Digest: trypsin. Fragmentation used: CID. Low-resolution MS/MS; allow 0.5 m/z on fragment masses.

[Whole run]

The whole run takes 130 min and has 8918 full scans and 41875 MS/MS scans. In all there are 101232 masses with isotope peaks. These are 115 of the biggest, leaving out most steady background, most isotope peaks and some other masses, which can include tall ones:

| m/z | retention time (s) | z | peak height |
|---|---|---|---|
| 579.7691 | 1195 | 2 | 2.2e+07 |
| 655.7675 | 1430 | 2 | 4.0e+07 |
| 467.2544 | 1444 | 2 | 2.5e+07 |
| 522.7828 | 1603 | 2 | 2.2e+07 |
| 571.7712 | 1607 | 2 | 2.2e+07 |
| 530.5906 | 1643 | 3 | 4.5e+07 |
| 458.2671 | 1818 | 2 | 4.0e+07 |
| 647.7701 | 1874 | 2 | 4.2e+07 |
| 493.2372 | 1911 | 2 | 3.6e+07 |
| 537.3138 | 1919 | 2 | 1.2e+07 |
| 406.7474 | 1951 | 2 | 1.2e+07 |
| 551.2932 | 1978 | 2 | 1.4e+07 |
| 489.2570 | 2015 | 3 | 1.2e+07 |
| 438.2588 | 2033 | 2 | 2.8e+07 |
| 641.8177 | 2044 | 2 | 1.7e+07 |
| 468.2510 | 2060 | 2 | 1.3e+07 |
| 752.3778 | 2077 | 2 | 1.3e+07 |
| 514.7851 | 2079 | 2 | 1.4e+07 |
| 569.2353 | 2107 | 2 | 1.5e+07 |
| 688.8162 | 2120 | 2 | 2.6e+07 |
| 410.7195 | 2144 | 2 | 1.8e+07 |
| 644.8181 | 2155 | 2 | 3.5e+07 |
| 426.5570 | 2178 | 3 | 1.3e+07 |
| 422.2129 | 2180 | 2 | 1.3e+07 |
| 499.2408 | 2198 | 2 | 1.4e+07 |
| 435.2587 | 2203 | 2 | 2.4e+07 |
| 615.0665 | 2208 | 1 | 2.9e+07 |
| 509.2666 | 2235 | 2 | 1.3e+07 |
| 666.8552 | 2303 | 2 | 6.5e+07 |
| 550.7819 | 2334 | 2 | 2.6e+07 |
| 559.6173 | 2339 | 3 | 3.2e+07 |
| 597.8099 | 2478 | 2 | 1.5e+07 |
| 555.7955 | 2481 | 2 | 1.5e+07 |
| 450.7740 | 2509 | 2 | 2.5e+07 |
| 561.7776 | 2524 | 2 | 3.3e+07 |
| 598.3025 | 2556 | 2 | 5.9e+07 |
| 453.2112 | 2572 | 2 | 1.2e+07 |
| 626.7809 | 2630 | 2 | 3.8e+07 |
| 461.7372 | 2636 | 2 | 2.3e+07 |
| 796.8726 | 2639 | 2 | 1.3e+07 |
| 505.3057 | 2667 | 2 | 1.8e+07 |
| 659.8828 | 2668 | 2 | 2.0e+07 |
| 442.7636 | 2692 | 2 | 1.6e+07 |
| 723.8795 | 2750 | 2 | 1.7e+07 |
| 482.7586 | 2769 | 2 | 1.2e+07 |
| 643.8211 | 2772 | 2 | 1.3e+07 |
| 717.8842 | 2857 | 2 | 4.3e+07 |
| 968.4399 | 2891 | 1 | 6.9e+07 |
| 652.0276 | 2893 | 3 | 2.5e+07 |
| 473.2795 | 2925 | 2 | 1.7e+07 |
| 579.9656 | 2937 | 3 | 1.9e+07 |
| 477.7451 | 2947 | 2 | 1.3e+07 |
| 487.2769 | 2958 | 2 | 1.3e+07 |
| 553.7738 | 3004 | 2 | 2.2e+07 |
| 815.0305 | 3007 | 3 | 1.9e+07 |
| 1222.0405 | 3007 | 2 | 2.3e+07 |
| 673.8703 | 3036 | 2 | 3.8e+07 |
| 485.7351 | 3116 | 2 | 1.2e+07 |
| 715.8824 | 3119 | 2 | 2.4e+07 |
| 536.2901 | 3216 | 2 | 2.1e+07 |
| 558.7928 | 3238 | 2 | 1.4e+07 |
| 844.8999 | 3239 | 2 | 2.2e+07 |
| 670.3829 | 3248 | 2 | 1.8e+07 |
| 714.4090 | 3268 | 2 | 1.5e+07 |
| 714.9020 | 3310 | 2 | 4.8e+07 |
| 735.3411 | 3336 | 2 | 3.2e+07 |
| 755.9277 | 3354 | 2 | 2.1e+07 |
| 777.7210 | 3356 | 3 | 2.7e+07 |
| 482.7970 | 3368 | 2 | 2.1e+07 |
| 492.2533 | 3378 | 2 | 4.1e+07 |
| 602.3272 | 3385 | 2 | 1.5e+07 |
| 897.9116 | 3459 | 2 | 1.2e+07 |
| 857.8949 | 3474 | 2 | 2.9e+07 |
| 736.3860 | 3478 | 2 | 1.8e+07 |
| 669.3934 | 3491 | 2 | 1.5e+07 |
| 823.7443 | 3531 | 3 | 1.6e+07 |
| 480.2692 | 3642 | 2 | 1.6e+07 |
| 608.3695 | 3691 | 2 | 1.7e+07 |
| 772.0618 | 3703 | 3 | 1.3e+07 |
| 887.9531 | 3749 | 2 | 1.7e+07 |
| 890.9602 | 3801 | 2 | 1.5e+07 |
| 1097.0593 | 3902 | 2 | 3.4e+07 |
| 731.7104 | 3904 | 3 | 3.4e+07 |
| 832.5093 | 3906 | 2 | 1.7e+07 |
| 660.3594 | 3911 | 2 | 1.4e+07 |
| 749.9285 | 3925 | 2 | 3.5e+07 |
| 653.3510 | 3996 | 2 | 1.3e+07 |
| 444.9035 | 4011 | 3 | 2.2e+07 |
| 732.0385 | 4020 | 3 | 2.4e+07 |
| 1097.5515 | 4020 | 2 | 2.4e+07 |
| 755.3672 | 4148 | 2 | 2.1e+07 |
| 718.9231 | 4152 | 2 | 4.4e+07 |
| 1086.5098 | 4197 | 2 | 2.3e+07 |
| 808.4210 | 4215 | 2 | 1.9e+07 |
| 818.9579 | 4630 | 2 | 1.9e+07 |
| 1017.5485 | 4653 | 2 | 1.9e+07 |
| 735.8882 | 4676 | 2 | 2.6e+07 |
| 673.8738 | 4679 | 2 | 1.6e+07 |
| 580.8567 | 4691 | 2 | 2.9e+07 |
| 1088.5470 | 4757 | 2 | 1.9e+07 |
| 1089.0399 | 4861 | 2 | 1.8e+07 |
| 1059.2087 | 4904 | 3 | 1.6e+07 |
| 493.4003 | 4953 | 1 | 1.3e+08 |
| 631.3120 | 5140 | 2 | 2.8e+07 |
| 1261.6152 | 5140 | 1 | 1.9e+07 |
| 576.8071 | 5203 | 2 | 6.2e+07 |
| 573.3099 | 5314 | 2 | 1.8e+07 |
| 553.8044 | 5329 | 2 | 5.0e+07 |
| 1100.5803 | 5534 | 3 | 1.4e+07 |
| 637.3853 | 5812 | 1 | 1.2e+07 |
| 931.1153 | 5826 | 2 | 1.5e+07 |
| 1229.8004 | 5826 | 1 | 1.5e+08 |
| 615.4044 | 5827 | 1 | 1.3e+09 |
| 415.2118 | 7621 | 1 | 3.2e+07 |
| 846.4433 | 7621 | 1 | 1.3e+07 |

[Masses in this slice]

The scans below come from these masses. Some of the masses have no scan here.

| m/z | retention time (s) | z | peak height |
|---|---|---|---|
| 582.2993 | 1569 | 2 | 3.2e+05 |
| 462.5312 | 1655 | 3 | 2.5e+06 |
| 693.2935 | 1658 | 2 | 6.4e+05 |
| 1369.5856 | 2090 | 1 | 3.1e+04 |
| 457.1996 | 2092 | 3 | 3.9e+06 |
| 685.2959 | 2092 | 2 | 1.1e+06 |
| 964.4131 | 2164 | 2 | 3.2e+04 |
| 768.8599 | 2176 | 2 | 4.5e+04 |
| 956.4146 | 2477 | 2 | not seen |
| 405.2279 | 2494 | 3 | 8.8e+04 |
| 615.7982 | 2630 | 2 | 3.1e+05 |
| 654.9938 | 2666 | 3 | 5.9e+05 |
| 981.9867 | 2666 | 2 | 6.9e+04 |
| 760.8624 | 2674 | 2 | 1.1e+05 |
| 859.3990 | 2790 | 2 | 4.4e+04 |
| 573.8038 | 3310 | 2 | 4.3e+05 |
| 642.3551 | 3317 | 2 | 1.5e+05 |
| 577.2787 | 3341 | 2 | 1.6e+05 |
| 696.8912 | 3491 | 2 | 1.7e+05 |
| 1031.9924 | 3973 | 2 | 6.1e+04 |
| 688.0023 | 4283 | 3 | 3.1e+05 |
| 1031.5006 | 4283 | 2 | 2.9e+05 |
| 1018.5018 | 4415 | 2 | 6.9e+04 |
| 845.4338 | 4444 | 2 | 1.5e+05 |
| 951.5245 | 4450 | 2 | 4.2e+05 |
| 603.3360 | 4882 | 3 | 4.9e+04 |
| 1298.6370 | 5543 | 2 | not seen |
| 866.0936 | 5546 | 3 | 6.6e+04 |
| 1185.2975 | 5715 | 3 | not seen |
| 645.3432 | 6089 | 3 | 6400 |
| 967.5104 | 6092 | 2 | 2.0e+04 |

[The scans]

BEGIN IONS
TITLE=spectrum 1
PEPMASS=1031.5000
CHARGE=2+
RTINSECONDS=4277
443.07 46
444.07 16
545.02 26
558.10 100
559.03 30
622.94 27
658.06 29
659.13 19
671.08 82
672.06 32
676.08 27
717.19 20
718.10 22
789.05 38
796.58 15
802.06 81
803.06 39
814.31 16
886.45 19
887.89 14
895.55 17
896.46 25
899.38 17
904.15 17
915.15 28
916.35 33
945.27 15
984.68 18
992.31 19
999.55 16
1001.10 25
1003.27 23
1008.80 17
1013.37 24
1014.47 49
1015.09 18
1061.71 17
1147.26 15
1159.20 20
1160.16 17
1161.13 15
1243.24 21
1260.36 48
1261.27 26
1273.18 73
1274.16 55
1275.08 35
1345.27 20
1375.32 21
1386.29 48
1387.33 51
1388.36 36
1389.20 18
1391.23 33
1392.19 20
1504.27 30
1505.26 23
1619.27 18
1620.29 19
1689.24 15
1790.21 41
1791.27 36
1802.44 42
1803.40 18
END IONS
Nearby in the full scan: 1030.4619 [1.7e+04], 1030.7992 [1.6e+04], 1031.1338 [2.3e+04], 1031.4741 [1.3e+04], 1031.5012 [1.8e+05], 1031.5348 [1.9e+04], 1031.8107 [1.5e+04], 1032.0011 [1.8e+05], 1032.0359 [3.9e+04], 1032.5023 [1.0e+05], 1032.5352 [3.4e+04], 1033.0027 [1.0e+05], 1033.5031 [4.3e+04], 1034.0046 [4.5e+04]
Matches: {"EAAYQIINDELMLDGNPR": "99%"}
Fragment matches:
mz,ion
443.07,y4+
444.07,y4+ isotope
545.02,b5-H2O+
558.10,y5+
559.03,y5+ isotope
658.06,b6-H2O+
671.08,y6+
672.06,y6+ isotope
676.08,b6+
789.05,b7+
802.06,y7+
803.06,y7+ isotope
814.31,y14++
915.15,y8+
1001.10,b9-NH3+
1147.26,b10+
1159.20,y10+
1160.16,y10+ isotope
1243.24,b11-NH3+
1260.36,b11+
1261.27,b11+ isotope
1273.18,y11+
1274.16,y11+ isotope
1386.29,y12+
1387.33,y12+ isotope
1391.23,b12+
1392.19,b12+ isotope
1504.27,b13+
1505.26,b13+ isotope
1619.27,b14+
1620.29,b14+ isotope

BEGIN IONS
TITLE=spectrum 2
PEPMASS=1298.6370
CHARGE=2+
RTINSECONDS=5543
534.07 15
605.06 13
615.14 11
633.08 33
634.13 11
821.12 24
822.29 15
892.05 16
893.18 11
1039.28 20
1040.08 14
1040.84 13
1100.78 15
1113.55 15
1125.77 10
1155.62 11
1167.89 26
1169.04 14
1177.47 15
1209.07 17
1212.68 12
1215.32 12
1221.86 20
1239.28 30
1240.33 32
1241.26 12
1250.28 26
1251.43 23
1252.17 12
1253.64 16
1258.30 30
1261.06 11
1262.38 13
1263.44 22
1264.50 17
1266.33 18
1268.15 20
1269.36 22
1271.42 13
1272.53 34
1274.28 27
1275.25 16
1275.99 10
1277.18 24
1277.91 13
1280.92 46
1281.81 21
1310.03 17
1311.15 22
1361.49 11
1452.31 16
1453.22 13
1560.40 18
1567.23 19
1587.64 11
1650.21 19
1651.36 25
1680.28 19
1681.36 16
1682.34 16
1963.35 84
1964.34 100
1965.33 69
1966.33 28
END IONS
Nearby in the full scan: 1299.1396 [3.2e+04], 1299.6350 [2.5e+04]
Matches: {"VYAEAVPSVLDAAAAEFAGTEDMIR": "90%"}
Fragment matches:
mz,ion
534.07,y4+ or b5+
605.06,a6+
615.14,b6-H2O+
633.08,b6+
634.13,b6+ isotope
821.12,y7+
822.29,y7+ isotope
892.05,y8+
893.18,y8+ isotope
1039.28,y9+
1040.08,y9+ isotope
1215.32,b12+
1239.28,y11+
1452.31,y14+
1453.22,y14+ isotope

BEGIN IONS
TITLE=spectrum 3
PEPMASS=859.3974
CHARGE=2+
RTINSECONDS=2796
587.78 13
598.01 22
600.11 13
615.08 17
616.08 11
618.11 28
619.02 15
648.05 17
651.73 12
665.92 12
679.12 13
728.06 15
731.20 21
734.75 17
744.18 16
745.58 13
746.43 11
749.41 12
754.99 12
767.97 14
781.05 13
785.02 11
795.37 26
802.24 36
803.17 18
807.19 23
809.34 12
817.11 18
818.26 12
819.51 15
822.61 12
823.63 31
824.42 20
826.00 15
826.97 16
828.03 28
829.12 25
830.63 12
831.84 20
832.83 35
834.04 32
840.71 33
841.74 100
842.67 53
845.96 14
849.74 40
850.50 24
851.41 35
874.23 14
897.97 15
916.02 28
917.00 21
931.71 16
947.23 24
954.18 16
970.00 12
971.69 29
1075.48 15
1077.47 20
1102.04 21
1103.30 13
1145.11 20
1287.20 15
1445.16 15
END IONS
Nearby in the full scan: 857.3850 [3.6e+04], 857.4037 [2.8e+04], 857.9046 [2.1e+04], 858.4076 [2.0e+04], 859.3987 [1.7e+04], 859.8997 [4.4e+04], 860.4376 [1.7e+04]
Matches: {"SANASGGAWNALNDDVR": "90%"}
Fragment matches:
mz,ion
598.01,b8-H2O+
600.11,y5-H2O+
618.11,y5+
731.20,y6+
802.24,y7+ or b9+

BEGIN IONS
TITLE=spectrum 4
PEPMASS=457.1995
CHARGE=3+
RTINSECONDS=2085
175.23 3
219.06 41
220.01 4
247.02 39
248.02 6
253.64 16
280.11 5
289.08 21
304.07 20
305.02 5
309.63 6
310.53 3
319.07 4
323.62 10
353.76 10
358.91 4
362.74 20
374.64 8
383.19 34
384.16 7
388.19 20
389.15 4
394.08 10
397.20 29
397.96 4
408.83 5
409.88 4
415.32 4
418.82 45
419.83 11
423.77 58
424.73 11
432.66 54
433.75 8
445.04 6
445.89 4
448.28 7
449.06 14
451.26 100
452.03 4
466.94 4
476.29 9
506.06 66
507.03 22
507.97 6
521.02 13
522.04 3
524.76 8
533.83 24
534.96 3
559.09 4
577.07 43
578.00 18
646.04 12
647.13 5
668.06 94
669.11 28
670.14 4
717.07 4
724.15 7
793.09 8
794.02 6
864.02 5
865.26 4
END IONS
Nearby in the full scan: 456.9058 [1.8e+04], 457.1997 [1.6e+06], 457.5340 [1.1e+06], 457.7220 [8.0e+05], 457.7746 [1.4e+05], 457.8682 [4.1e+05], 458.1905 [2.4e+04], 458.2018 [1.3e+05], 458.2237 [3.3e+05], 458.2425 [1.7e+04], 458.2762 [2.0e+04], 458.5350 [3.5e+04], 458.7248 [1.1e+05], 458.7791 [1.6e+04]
Matches: {"TEHMFFASDER": "99%"}
Fragment matches:
mz,ion
253.64,y4++
289.08,y5++
304.07,y2+
323.62,b5++
362.74,y6++
388.19,b6-H2O++
397.20,b6++
418.82,y3+
419.83,y3+ isotope
423.77,b7-H2O++ or y10+++
432.66,b7++
451.26,parent-H2O+++
476.29,b8++
506.06,y4+
507.03,y4+ isotope
533.83,b9++
577.07,y5+
578.00,y5+ isotope
646.04,b5+
647.13,b5+ isotope
724.15,y6+
793.09,b6+

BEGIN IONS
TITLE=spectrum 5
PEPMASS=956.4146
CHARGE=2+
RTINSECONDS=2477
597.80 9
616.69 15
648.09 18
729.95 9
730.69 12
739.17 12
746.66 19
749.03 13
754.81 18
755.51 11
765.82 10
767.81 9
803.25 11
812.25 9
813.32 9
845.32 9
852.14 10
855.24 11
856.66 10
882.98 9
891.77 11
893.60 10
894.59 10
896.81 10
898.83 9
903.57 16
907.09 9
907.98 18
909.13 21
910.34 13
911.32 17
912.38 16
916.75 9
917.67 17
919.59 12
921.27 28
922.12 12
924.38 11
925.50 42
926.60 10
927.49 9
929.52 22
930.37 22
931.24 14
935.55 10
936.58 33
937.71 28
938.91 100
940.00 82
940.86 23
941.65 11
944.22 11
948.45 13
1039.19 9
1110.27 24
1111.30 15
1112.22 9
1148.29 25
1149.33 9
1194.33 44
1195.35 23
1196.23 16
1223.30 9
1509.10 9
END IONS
Matches: {"AMSNPTSNAEC[Carbamidomethyl]TPADAFK": "75%"}
Fragment matches:
mz,ion
754.81,y14++
803.25,b8+

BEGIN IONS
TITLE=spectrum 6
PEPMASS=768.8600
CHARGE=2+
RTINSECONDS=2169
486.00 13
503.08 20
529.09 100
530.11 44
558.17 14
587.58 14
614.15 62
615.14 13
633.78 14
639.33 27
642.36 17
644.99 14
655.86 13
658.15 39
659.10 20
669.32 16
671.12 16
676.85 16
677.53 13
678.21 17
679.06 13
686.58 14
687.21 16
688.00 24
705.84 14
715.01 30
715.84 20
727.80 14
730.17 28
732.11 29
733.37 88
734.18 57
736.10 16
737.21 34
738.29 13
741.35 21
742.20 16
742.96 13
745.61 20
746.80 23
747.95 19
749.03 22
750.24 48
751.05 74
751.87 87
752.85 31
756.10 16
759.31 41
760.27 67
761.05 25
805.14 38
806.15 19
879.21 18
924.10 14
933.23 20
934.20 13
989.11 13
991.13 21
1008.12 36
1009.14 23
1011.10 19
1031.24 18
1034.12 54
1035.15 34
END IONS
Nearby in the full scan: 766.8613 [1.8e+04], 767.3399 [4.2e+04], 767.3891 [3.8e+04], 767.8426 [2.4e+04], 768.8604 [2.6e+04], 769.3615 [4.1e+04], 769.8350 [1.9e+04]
Matches: {"ANM[Oxidation]AVTQFEPADAR": "90%"}
Fragment matches:
mz,ion
486.00,b5-NH3+
503.08,b5+
529.09,y5+
530.11,y5+ isotope
658.15,y6+
659.10,y6+ isotope
732.11,b7+
733.37,y13++
805.14,y7+
806.15,y7+ isotope
879.21,b8+
933.23,y8+
934.20,y8+ isotope
1008.12,b9+
1009.14,b9+ isotope
1034.12,y9+
1035.15,y9+ isotope

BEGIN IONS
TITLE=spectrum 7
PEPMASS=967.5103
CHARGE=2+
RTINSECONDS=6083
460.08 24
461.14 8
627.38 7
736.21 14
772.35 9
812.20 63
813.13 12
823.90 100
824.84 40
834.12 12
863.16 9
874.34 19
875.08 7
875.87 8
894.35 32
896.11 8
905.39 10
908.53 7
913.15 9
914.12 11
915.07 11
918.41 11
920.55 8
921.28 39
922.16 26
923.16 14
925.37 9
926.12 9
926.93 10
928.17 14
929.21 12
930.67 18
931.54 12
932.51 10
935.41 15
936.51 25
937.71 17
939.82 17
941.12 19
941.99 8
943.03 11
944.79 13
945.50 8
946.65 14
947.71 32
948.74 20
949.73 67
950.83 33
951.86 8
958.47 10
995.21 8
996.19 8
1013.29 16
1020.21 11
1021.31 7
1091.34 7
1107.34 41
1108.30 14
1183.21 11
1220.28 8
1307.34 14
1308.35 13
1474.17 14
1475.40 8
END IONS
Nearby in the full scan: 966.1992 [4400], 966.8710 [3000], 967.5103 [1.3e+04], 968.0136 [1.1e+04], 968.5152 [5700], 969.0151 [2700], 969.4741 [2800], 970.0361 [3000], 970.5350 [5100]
Matches: {"DATPEISEAVSNFLSLIK": "99%"}
Fragment matches:
mz,ion
460.08,y4+
461.14,y4+ isotope
627.38,b6+
823.90,y15++
834.12,y7+
874.34,y16++
896.11,b9-H2O+
914.12,b9+
921.28,y8+
922.16,y8+ isotope
958.47,parent-H2O++
995.21,b10-H2O+
1013.29,b10+
1020.21,y9+
1021.31,y9+ isotope
1091.34,y10+
1220.28,y11+
1307.34,y12+
1308.35,y12+ isotope

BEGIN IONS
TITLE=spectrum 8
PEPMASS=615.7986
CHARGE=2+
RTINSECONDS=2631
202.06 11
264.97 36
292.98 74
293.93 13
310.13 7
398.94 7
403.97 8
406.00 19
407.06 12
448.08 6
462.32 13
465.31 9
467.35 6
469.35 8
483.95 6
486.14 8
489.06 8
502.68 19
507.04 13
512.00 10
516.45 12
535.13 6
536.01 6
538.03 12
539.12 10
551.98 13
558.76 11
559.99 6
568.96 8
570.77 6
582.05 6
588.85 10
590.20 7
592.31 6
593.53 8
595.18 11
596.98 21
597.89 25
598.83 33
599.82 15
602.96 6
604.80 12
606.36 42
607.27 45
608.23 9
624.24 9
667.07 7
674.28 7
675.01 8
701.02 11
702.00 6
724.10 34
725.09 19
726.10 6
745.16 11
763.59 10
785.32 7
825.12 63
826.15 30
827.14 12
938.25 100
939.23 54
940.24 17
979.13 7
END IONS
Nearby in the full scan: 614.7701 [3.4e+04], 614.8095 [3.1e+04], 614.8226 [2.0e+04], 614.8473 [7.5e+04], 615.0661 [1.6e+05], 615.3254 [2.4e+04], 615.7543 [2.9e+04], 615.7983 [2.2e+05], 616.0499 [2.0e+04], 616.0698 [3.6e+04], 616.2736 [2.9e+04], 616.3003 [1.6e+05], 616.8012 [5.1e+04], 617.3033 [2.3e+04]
Matches: {"YEITGDELYK": "99%"}
Fragment matches:
mz,ion
264.97,a2+
292.98,b2+
310.13,y2+
403.97,y7-H2O++
406.00,b3+
489.06,b4-H2O+
507.04,b4+
535.13,y4-NH3+
536.01,a5+
551.98,y4+
606.36,parent-H2O++
667.07,y5+
724.10,y6+
725.09,y6+ isotope
825.12,y7+
826.15,y7+ isotope
938.25,y8+
939.23,y8+ isotope

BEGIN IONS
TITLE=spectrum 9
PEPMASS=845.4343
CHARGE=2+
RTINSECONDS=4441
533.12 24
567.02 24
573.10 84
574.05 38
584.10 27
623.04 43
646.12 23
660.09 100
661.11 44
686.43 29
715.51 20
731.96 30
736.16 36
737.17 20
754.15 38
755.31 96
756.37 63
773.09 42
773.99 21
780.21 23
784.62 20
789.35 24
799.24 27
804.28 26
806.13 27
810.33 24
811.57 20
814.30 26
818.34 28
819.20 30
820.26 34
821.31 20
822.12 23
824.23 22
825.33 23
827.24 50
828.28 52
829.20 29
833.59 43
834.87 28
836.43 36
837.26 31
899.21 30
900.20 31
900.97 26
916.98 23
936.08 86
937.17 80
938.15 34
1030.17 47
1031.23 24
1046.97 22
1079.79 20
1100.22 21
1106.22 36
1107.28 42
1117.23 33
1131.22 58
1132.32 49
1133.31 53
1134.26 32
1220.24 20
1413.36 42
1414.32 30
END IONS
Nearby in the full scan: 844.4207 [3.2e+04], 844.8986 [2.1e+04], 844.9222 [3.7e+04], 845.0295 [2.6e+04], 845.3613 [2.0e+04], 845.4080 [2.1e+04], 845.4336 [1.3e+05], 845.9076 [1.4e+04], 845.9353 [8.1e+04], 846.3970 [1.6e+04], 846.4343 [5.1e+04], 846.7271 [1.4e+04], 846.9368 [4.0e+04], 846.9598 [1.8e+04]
Matches: {"EGGVQLGIYLSPWDR": "50%", "NGGLELGLYLSPWDR": "10%"}
More than one sequence is compatible with the scan.
Fragment matches for the first candidate:
mz,ion
567.02,b6-NH3+
573.10,y4+
574.05,y4+ isotope
584.10,b6+
660.09,y5+
661.11,y5+ isotope
736.16,b8-H2O+
737.17,b8-H2O+ isotope
754.15,b8+
773.09,y6+
773.99,y6+ isotope
836.43,parent-H2O++
899.21,b9-H2O+
936.08,y7+
1030.17,b10+
1031.23,b10+ isotope
1100.22,b11-NH3+
1106.22,y9+
1117.23,b11+

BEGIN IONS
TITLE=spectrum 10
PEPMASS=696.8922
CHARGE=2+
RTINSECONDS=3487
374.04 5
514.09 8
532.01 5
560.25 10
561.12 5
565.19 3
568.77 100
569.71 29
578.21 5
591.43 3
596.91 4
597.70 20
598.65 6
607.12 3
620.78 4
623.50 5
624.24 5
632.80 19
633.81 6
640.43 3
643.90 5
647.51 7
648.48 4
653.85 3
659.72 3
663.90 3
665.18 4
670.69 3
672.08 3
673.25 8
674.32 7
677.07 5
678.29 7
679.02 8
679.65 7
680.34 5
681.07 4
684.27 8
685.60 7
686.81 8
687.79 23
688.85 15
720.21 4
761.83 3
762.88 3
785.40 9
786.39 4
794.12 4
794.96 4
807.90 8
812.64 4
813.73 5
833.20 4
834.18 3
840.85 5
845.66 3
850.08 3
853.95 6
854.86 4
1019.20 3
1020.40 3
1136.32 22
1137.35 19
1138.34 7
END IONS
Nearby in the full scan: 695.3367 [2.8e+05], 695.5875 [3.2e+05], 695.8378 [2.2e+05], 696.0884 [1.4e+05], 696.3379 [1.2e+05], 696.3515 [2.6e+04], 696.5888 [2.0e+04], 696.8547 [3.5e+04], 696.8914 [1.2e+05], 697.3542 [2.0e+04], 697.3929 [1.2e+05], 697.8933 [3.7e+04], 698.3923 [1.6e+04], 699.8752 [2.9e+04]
Matches: {"GAQPGPVLLWAQR": "50%"}
Fragment matches:
mz,ion
374.04,y3+
560.25,y4+
568.77,y10++
607.12,b7+
632.80,y11++
673.25,y5+
687.79,parent-H2O++
720.21,b8+
1136.32,y10+
1137.35,y10+ isotope

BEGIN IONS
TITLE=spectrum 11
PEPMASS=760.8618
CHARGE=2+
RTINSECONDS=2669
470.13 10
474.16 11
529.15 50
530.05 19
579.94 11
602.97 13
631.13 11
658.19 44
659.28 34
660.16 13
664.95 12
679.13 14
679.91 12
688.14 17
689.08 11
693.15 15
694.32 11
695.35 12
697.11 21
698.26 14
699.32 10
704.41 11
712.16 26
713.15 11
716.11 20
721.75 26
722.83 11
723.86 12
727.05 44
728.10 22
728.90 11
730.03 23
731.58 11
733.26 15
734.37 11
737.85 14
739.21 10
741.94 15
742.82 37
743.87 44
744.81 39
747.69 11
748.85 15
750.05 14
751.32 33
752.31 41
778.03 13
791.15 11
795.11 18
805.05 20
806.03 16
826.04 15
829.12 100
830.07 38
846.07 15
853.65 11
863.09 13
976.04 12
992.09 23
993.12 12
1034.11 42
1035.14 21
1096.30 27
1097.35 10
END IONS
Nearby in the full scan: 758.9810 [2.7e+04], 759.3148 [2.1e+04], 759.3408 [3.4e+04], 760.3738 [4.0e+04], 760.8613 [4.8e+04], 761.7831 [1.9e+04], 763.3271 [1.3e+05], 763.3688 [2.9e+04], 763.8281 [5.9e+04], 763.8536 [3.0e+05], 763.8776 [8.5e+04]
Against scan 6, this peptide measures about 16.00 Da lighter. Recurring here: scan 6's y5+, y6+, y7+ and y9+. Moved by the same mass: that scan's b7+ to 716.11, b8+ to 863.09, b9+ to 992.09.
Matches: {"ANMAVTQFEPADAR": "90%"}
Fragment matches:
mz,ion
529.15,y5+
530.05,y5+ isotope
658.19,y6+
716.11,b7+
805.05,y7+
846.07,b8-NH3+
863.09,b8+
992.09,b9+
993.12,b9+ isotope
1034.11,y9+
1035.14,y9+ isotope

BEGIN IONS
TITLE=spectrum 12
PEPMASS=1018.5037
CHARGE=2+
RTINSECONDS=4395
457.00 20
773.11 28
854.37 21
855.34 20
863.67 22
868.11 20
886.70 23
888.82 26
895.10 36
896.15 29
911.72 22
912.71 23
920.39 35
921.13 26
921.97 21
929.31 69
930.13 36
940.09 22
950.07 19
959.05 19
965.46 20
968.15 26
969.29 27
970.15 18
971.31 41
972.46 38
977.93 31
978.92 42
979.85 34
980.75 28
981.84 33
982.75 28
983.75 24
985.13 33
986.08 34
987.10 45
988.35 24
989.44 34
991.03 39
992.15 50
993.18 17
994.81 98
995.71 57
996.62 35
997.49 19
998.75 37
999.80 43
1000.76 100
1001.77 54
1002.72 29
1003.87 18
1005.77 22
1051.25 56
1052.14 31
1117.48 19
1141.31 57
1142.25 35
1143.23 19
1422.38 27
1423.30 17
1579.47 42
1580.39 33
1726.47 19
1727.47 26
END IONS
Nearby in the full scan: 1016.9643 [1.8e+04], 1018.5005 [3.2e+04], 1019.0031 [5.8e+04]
Matches: no peptide assigned

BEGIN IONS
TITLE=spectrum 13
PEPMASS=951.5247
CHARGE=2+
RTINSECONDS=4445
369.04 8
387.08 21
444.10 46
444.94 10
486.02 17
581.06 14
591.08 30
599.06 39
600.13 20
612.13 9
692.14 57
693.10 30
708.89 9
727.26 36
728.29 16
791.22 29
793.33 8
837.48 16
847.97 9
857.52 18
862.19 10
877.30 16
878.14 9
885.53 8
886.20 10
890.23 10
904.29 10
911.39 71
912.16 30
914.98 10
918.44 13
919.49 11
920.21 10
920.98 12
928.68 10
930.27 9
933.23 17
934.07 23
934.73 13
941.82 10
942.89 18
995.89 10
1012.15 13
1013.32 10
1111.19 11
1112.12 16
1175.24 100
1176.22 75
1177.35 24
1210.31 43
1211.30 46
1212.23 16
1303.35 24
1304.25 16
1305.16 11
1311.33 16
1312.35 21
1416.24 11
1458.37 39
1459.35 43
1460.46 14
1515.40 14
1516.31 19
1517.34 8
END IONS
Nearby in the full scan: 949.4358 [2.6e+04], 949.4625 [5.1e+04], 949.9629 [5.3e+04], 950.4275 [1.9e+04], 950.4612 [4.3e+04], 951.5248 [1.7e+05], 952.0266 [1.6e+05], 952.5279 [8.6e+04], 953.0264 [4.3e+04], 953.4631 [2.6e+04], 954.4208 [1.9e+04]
Matches: {"VETGVLKPGMVVTFGPTGL": "50%", "VETGVIKPGMVVTFGPTGL": "50%"}
The I/L forms fit the peaks equally well.
Fragment matches for the first candidate:
mz,ion
369.04,b4-H2O+ or y4-H2O+
387.08,y4+ or b4+
444.10,y5+
444.94,y5+ isotope
486.02,b5+
581.06,b6-H2O+
591.08,y6+
599.06,b6+
600.13,b6+ isotope
692.14,y7+
693.10,y7+ isotope
708.89,y14++
727.26,b7+
728.29,b7+ isotope
791.22,y8+
837.48,y17++
890.23,y9+
1012.15,b10+
1013.32,b10+ isotope
1175.24,y12+
1176.22,y12+ isotope
1210.31,b12+
1303.35,y13+
1304.25,y13+ isotope
1458.37,b14+
1459.35,b14+ isotope

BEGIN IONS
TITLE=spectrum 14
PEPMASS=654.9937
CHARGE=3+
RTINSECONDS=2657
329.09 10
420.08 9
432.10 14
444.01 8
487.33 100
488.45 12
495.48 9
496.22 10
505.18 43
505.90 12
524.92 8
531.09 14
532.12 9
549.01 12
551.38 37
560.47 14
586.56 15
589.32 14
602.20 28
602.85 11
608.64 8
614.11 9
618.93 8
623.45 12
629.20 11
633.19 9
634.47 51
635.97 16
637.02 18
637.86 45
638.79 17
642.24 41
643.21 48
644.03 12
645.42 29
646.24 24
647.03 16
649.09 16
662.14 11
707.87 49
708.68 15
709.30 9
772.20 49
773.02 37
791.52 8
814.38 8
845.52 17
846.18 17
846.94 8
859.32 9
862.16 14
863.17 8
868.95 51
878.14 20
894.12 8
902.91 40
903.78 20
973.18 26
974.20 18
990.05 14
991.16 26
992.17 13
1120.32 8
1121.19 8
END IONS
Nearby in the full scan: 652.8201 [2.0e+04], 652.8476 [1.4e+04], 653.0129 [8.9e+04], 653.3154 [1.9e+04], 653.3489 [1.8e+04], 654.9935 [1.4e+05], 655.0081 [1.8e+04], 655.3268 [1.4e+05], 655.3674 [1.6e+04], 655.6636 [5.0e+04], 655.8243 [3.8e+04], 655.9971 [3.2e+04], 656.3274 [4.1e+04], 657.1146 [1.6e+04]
Matches: {"GTNFEIEAKPEDTVADVK": "99%"}
Fragment matches:
mz,ion
420.08,b4+
432.10,y4+
487.33,y9++
496.22,b9++
531.09,y5+ or b5-H2O+
551.38,y10++
608.64,b11++
649.09,parent-H2O+++
662.14,b6+
707.87,y13++
772.20,y14++
791.52,b7+
846.18,y15++
859.32,b16++ or y8-NH3+
894.12,y16-H2O++
902.91,y16++

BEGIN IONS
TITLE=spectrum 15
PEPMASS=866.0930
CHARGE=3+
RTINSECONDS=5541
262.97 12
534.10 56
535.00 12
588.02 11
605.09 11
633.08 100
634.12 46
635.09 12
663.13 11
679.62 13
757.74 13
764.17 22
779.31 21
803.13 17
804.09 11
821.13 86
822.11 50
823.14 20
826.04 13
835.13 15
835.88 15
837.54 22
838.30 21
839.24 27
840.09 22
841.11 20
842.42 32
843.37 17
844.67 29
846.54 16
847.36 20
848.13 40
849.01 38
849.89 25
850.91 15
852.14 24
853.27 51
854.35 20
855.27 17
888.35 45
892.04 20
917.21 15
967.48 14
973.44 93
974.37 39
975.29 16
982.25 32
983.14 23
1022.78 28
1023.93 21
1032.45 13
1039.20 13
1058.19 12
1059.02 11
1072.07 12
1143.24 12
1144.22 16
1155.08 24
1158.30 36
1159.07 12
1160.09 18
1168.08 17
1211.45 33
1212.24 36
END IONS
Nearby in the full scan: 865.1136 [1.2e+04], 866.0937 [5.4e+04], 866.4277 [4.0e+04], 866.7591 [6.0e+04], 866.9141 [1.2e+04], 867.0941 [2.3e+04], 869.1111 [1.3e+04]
Same neutral mass as scan 2, at another charge and at about the same time. Recurring here: that scan's b6+, y7+ and y9+.
Matches: {"VYAEAVPSVLDAAAAEFAGTEDMIR": "90%"}
Fragment matches:
mz,ion
262.97,b2+
534.10,y4+ or b5+
633.08,b6+
634.12,b6+ isotope
663.13,y5+
764.17,y6+
779.31,b16++
803.13,y7-H2O+
804.09,y7-H2O+ isotope
821.13,y7+
822.11,y7+ isotope
853.27,b17++
888.35,b18++
967.48,b20++
982.25,y19++
1032.45,y20++ or b21++
1039.20,y9+
1155.08,b23++
1211.45,b24++

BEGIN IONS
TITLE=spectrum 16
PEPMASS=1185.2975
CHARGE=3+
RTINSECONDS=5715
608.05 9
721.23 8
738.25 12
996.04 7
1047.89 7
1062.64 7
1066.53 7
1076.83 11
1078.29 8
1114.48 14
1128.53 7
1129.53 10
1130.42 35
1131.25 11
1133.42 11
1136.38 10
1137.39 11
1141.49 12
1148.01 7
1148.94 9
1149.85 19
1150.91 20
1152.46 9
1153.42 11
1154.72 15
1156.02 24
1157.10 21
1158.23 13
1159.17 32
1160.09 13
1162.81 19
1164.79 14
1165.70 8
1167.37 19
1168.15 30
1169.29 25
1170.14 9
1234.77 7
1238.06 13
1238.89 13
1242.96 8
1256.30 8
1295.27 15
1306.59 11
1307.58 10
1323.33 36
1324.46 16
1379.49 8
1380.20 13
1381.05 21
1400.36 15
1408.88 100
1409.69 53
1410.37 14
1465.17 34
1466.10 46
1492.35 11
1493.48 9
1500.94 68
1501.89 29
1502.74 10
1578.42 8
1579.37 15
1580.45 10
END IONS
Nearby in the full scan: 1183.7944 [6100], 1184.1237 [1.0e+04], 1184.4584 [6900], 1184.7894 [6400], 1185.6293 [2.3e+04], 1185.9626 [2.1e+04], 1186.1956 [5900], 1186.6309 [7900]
Matches: {"VNLAGVAIGNGLTDPVTQVATHAVNAYFTGLINDK": "90%"}
Fragment matches:
mz,ion
738.25,b8+
1062.64,b12-NH3+
1076.83,y32+++
1114.48,y33+++
1130.42,y21++
1141.49,y10+
1238.06,y23++
1242.96,b26++
1323.33,y25++
1380.20,y26++
1408.88,y27++
1465.17,y28++
1500.94,y29++

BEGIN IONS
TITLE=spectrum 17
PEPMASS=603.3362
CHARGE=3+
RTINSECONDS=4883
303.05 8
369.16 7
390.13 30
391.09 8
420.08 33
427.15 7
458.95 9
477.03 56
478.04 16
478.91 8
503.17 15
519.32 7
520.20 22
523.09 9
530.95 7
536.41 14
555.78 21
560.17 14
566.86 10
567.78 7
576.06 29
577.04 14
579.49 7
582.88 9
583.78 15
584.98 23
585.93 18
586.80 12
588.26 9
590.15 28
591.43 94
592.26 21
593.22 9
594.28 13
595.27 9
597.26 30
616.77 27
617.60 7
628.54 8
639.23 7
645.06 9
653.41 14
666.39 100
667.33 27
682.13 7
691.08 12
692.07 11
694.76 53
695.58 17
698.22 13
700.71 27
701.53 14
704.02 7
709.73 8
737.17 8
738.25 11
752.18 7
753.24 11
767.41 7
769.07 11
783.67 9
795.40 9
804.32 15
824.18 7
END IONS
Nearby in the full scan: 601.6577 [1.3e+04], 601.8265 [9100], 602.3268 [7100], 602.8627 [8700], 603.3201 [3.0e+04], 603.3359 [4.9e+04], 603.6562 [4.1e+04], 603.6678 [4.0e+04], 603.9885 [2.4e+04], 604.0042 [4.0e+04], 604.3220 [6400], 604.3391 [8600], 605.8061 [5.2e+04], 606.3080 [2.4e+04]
Matches: {"LSLLSALASQSFSLSQR": "99%"}
Fragment matches:
mz,ion
303.05,y2+
369.16,y6++
390.13,y3+
391.09,y3+ isotope
427.15,b4+
477.03,y8++
503.17,y4+
520.20,y9++
536.41,b11++
555.78,y10++
590.15,y5+
597.26,parent-H2O+++
653.41,b13++
698.22,b7+
709.73,b14++
737.17,y6+
753.24,b15++
804.32,y15++
824.18,y7+

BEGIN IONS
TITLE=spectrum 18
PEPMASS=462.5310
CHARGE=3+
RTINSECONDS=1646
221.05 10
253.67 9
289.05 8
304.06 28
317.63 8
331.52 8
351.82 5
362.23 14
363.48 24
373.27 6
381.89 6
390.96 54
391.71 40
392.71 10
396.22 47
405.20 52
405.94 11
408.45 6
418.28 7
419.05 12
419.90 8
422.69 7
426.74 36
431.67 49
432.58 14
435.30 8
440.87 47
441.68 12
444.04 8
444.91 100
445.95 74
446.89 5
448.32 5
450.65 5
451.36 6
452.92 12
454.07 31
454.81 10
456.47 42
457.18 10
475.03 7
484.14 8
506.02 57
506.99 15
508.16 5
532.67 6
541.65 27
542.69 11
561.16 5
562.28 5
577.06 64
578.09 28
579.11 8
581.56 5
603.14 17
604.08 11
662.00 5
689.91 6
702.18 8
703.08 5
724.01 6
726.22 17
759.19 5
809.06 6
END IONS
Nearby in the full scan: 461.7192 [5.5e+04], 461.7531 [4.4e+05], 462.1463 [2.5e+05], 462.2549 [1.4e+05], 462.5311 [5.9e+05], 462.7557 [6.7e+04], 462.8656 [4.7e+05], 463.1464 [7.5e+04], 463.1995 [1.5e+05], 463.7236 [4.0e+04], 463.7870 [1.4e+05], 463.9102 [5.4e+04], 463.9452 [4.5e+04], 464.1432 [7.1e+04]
Compared with scan 4, this peptide measures about 15.99 Da heavier. Shared peaks include scan 4's y2+, y3+, y4+, y4++, y5+ and y5++. Shifted by that mass, divided by the ion's charge: scan 4's b5+ to 662.00, b5++ to 331.52, b6+ to 809.06, b6++ to 405.20, b7++ to 440.87.
Matches: {"TEHM[Oxidation]FFASDER": "99%"}
Fragment matches:
mz,ion
253.67,y4++
289.05,y5++
304.06,y2+
331.52,b5++
396.22,b6-H2O++
405.20,b6++
419.05,y3+
431.67,b7-H2O++
440.87,b7++
456.47,parent-H2O+++
484.14,b8++
506.02,y4+
506.99,y4+ isotope
541.65,b9++
577.06,y5+
662.00,b5+
809.06,b6+

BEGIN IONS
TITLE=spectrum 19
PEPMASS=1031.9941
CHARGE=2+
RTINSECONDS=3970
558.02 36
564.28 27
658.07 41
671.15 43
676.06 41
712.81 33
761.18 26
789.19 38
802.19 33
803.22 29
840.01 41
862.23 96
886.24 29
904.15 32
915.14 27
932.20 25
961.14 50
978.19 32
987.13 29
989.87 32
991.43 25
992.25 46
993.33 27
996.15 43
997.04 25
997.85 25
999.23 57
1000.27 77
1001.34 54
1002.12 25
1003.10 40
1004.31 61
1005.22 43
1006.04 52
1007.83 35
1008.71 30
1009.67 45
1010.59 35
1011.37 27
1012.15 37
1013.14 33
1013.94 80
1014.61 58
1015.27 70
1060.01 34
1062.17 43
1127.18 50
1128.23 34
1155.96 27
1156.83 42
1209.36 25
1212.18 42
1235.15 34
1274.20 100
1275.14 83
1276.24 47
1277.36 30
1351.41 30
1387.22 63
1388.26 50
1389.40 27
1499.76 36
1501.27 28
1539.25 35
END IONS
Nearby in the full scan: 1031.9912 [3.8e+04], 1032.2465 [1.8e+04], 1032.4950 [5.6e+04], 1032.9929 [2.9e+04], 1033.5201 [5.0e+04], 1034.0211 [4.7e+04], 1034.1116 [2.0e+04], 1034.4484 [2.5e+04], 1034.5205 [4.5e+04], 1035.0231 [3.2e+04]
Relative to scan 1, the neutral mass is about 0.99 Da heavier. The peaks in common include scan 1's b6+, b7+, y5+, y6+, y7+ and y8+.
Matches: {"EAAYQIIN[Deamidated]DELMLDGNPR": "55%"}
Fragment matches:
mz,ion
558.02,y5+
658.07,b6-H2O+
671.15,y6+
676.06,b6+
761.18,a7+
789.19,b7+
802.19,y7+
886.24,b8-H2O+
904.15,b8+
915.14,y8+
932.20,y16++
1274.20,y11+
1275.14,y11+ isotope
1387.22,y12+
1388.26,y12+ isotope

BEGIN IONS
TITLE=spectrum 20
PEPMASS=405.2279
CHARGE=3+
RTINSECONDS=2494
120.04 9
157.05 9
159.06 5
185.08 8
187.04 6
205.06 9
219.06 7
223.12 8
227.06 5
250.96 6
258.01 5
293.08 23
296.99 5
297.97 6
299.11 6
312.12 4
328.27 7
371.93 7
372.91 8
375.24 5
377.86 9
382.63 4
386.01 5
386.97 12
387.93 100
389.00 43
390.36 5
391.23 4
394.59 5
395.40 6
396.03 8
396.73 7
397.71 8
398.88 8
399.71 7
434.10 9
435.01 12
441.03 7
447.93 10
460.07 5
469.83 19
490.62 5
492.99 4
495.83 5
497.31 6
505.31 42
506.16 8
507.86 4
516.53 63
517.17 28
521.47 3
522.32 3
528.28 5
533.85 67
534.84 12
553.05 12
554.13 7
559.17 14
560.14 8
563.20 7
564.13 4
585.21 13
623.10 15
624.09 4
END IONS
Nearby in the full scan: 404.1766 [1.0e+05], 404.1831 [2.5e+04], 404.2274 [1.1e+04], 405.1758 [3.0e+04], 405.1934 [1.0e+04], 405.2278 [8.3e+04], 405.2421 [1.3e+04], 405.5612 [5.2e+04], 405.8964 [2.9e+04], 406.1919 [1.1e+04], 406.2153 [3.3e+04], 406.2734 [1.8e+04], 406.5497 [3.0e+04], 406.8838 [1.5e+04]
Matches: {"FGAAIVTLEHR": "99%"}
Fragment matches:
mz,ion
120.04,immonium F
157.05,y1-H2O+ or y2++
205.06,b2+
312.12,y2+
377.86,y6++
469.83,y8++
505.31,y9++
533.85,y10++
559.17,b6+

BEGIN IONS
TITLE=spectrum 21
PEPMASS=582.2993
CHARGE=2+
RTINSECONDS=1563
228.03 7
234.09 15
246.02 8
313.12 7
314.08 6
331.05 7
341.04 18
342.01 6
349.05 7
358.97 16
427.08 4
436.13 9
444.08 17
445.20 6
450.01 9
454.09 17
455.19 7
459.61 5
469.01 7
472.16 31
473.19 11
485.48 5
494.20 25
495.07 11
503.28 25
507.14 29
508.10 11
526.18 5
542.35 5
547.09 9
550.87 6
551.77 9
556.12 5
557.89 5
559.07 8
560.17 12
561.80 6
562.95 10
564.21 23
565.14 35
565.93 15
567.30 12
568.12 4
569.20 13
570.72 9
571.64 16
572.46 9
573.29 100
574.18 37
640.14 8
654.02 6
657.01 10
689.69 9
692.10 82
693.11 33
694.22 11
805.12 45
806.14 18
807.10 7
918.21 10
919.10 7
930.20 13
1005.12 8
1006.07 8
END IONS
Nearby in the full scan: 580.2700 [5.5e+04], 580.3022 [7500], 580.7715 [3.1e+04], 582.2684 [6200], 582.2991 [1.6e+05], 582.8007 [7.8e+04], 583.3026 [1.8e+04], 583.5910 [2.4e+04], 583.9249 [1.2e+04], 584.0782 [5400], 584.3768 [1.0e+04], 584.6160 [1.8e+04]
Matches: {"TGSLINAGTDSK": "99%"}
Fragment matches:
mz,ion
228.03,b3-H2O+
234.09,y2+
246.02,b3+
341.04,b4-H2O+
349.05,y3+
358.97,b4+
444.08,a5+
450.01,y4+
454.09,b5-H2O+
455.19,b5-H2O+ isotope
459.61,y9++
472.16,b5+
473.19,b5+ isotope
503.28,y10++
507.14,y5+
508.10,y5+ isotope
560.17,y6-H2O+
569.20,b6-NH3+
573.29,parent-H2O++
640.14,b7-NH3+
657.01,b7+
692.10,y7+
693.11,y7+ isotope
805.12,y8+
806.14,y8+ isotope
918.21,y9+
919.10,y9+ isotope
930.20,b10+
1005.12,y10+

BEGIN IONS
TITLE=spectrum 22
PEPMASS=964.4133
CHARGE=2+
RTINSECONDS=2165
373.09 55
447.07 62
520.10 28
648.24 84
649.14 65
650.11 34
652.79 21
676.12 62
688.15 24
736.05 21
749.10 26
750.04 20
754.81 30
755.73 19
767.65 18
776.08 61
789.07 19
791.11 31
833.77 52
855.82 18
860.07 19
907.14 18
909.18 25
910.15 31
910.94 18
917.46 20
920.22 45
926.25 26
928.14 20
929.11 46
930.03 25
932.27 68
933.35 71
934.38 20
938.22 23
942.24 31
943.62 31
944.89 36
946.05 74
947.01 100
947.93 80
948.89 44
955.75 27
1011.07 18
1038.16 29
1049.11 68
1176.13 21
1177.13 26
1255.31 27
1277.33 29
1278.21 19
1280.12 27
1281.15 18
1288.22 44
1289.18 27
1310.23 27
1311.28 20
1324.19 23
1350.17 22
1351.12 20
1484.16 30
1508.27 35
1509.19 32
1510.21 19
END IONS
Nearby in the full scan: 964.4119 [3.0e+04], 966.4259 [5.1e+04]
Matches: {"AM[Oxidation]SNPTSNAEC[Carbamidomethyl]TPADAFK": "65%"}
Fragment matches:
mz,ion
648.24,y6+
688.15,b7-NH3+
754.81,y14++
909.18,y8+
929.11,y17++
955.75,parent-H2O++

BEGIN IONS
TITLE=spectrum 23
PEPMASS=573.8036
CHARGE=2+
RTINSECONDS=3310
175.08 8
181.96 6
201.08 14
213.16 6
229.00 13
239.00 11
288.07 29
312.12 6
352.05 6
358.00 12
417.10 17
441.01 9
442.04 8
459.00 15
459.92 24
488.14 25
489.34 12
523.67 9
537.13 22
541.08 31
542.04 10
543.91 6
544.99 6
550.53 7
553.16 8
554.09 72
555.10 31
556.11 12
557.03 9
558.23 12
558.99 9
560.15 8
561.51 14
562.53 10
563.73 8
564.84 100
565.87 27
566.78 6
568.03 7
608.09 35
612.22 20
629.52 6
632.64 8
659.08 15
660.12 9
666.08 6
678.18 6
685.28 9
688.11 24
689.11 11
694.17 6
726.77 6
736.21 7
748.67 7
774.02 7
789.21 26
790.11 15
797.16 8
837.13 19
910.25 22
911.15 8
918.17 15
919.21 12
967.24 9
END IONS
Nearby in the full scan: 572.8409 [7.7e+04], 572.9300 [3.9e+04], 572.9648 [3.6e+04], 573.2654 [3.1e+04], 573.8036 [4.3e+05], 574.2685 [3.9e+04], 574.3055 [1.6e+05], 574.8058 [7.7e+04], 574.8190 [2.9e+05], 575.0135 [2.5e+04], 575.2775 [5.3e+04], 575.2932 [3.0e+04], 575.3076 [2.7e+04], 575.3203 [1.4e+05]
Matches: {"DLETISAELR": "99%"}
Fragment matches:
mz,ion
175.08,y1+
229.00,b2+
288.07,y2+
358.00,b3+
417.10,y3+
441.01,b4-H2O+
459.00,b4+
488.14,y4+
554.09,b5-H2O+
555.10,b5-H2O+ isotope
564.84,parent-H2O++
659.08,b6+
688.11,y6+
689.11,y6+ isotope
789.21,y7+
790.11,y7+ isotope

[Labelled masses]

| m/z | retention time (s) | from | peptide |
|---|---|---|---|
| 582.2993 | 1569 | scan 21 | TGSLINAGTDSK |
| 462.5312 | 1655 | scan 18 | TEHM[Oxidation]FFASDER |
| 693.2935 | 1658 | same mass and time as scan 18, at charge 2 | TEHM[Oxidation]FFASDER |
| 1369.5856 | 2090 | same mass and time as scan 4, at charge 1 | TEHMFFASDER |
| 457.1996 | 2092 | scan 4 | TEHMFFASDER |
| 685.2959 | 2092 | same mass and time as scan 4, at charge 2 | TEHMFFASDER |
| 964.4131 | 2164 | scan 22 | AM[Oxidation]SNPTSNAEC[Carbamidomethyl]TPADAFK (uncertain) |
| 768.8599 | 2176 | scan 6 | ANM[Oxidation]AVTQFEPADAR |
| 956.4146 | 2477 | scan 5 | AMSNPTSNAEC[Carbamidomethyl]TPADAFK (uncertain) |
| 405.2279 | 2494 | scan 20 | FGAAIVTLEHR |
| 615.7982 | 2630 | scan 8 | YEITGDELYK |
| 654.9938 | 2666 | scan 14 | GTNFEIEAKPEDTVADVK |
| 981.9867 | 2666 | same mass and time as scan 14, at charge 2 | GTNFEIEAKPEDTVADVK |
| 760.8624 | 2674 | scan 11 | ANMAVTQFEPADAR |
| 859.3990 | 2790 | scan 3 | SANASGGAWNALNDDVR |
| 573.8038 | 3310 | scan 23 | DLETISAELR |
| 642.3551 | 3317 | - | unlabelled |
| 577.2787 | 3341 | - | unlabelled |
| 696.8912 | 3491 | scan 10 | GAQPGPVLLWAQR (uncertain) |
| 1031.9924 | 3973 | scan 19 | EAAYQIIN[Deamidated]DELMLDGNPR (uncertain) |
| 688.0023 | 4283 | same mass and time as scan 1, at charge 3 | EAAYQIINDELMLDGNPR |
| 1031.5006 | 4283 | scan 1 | EAAYQIINDELMLDGNPR |
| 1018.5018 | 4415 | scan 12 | unlabelled |
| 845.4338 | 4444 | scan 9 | EGGVQLGIYLSPWDR (uncertain) |
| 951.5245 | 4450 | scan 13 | VETGVLKPGMVVTFGPTGL (I or L uncertain) |
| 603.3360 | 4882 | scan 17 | LSLLSALASQSFSLSQR |
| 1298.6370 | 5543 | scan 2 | VYAEAVPSVLDAAAAEFAGTEDMIR |
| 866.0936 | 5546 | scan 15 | VYAEAVPSVLDAAAAEFAGTEDMIR |
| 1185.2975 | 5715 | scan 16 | VNLAGVAIGNGLTDPVTQVATHAVNAYFTGLINDK |
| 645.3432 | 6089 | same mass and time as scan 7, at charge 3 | DATPEISEAVSNFLSLIK |
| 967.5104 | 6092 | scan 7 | DATPEISEAVSNFLSLIK |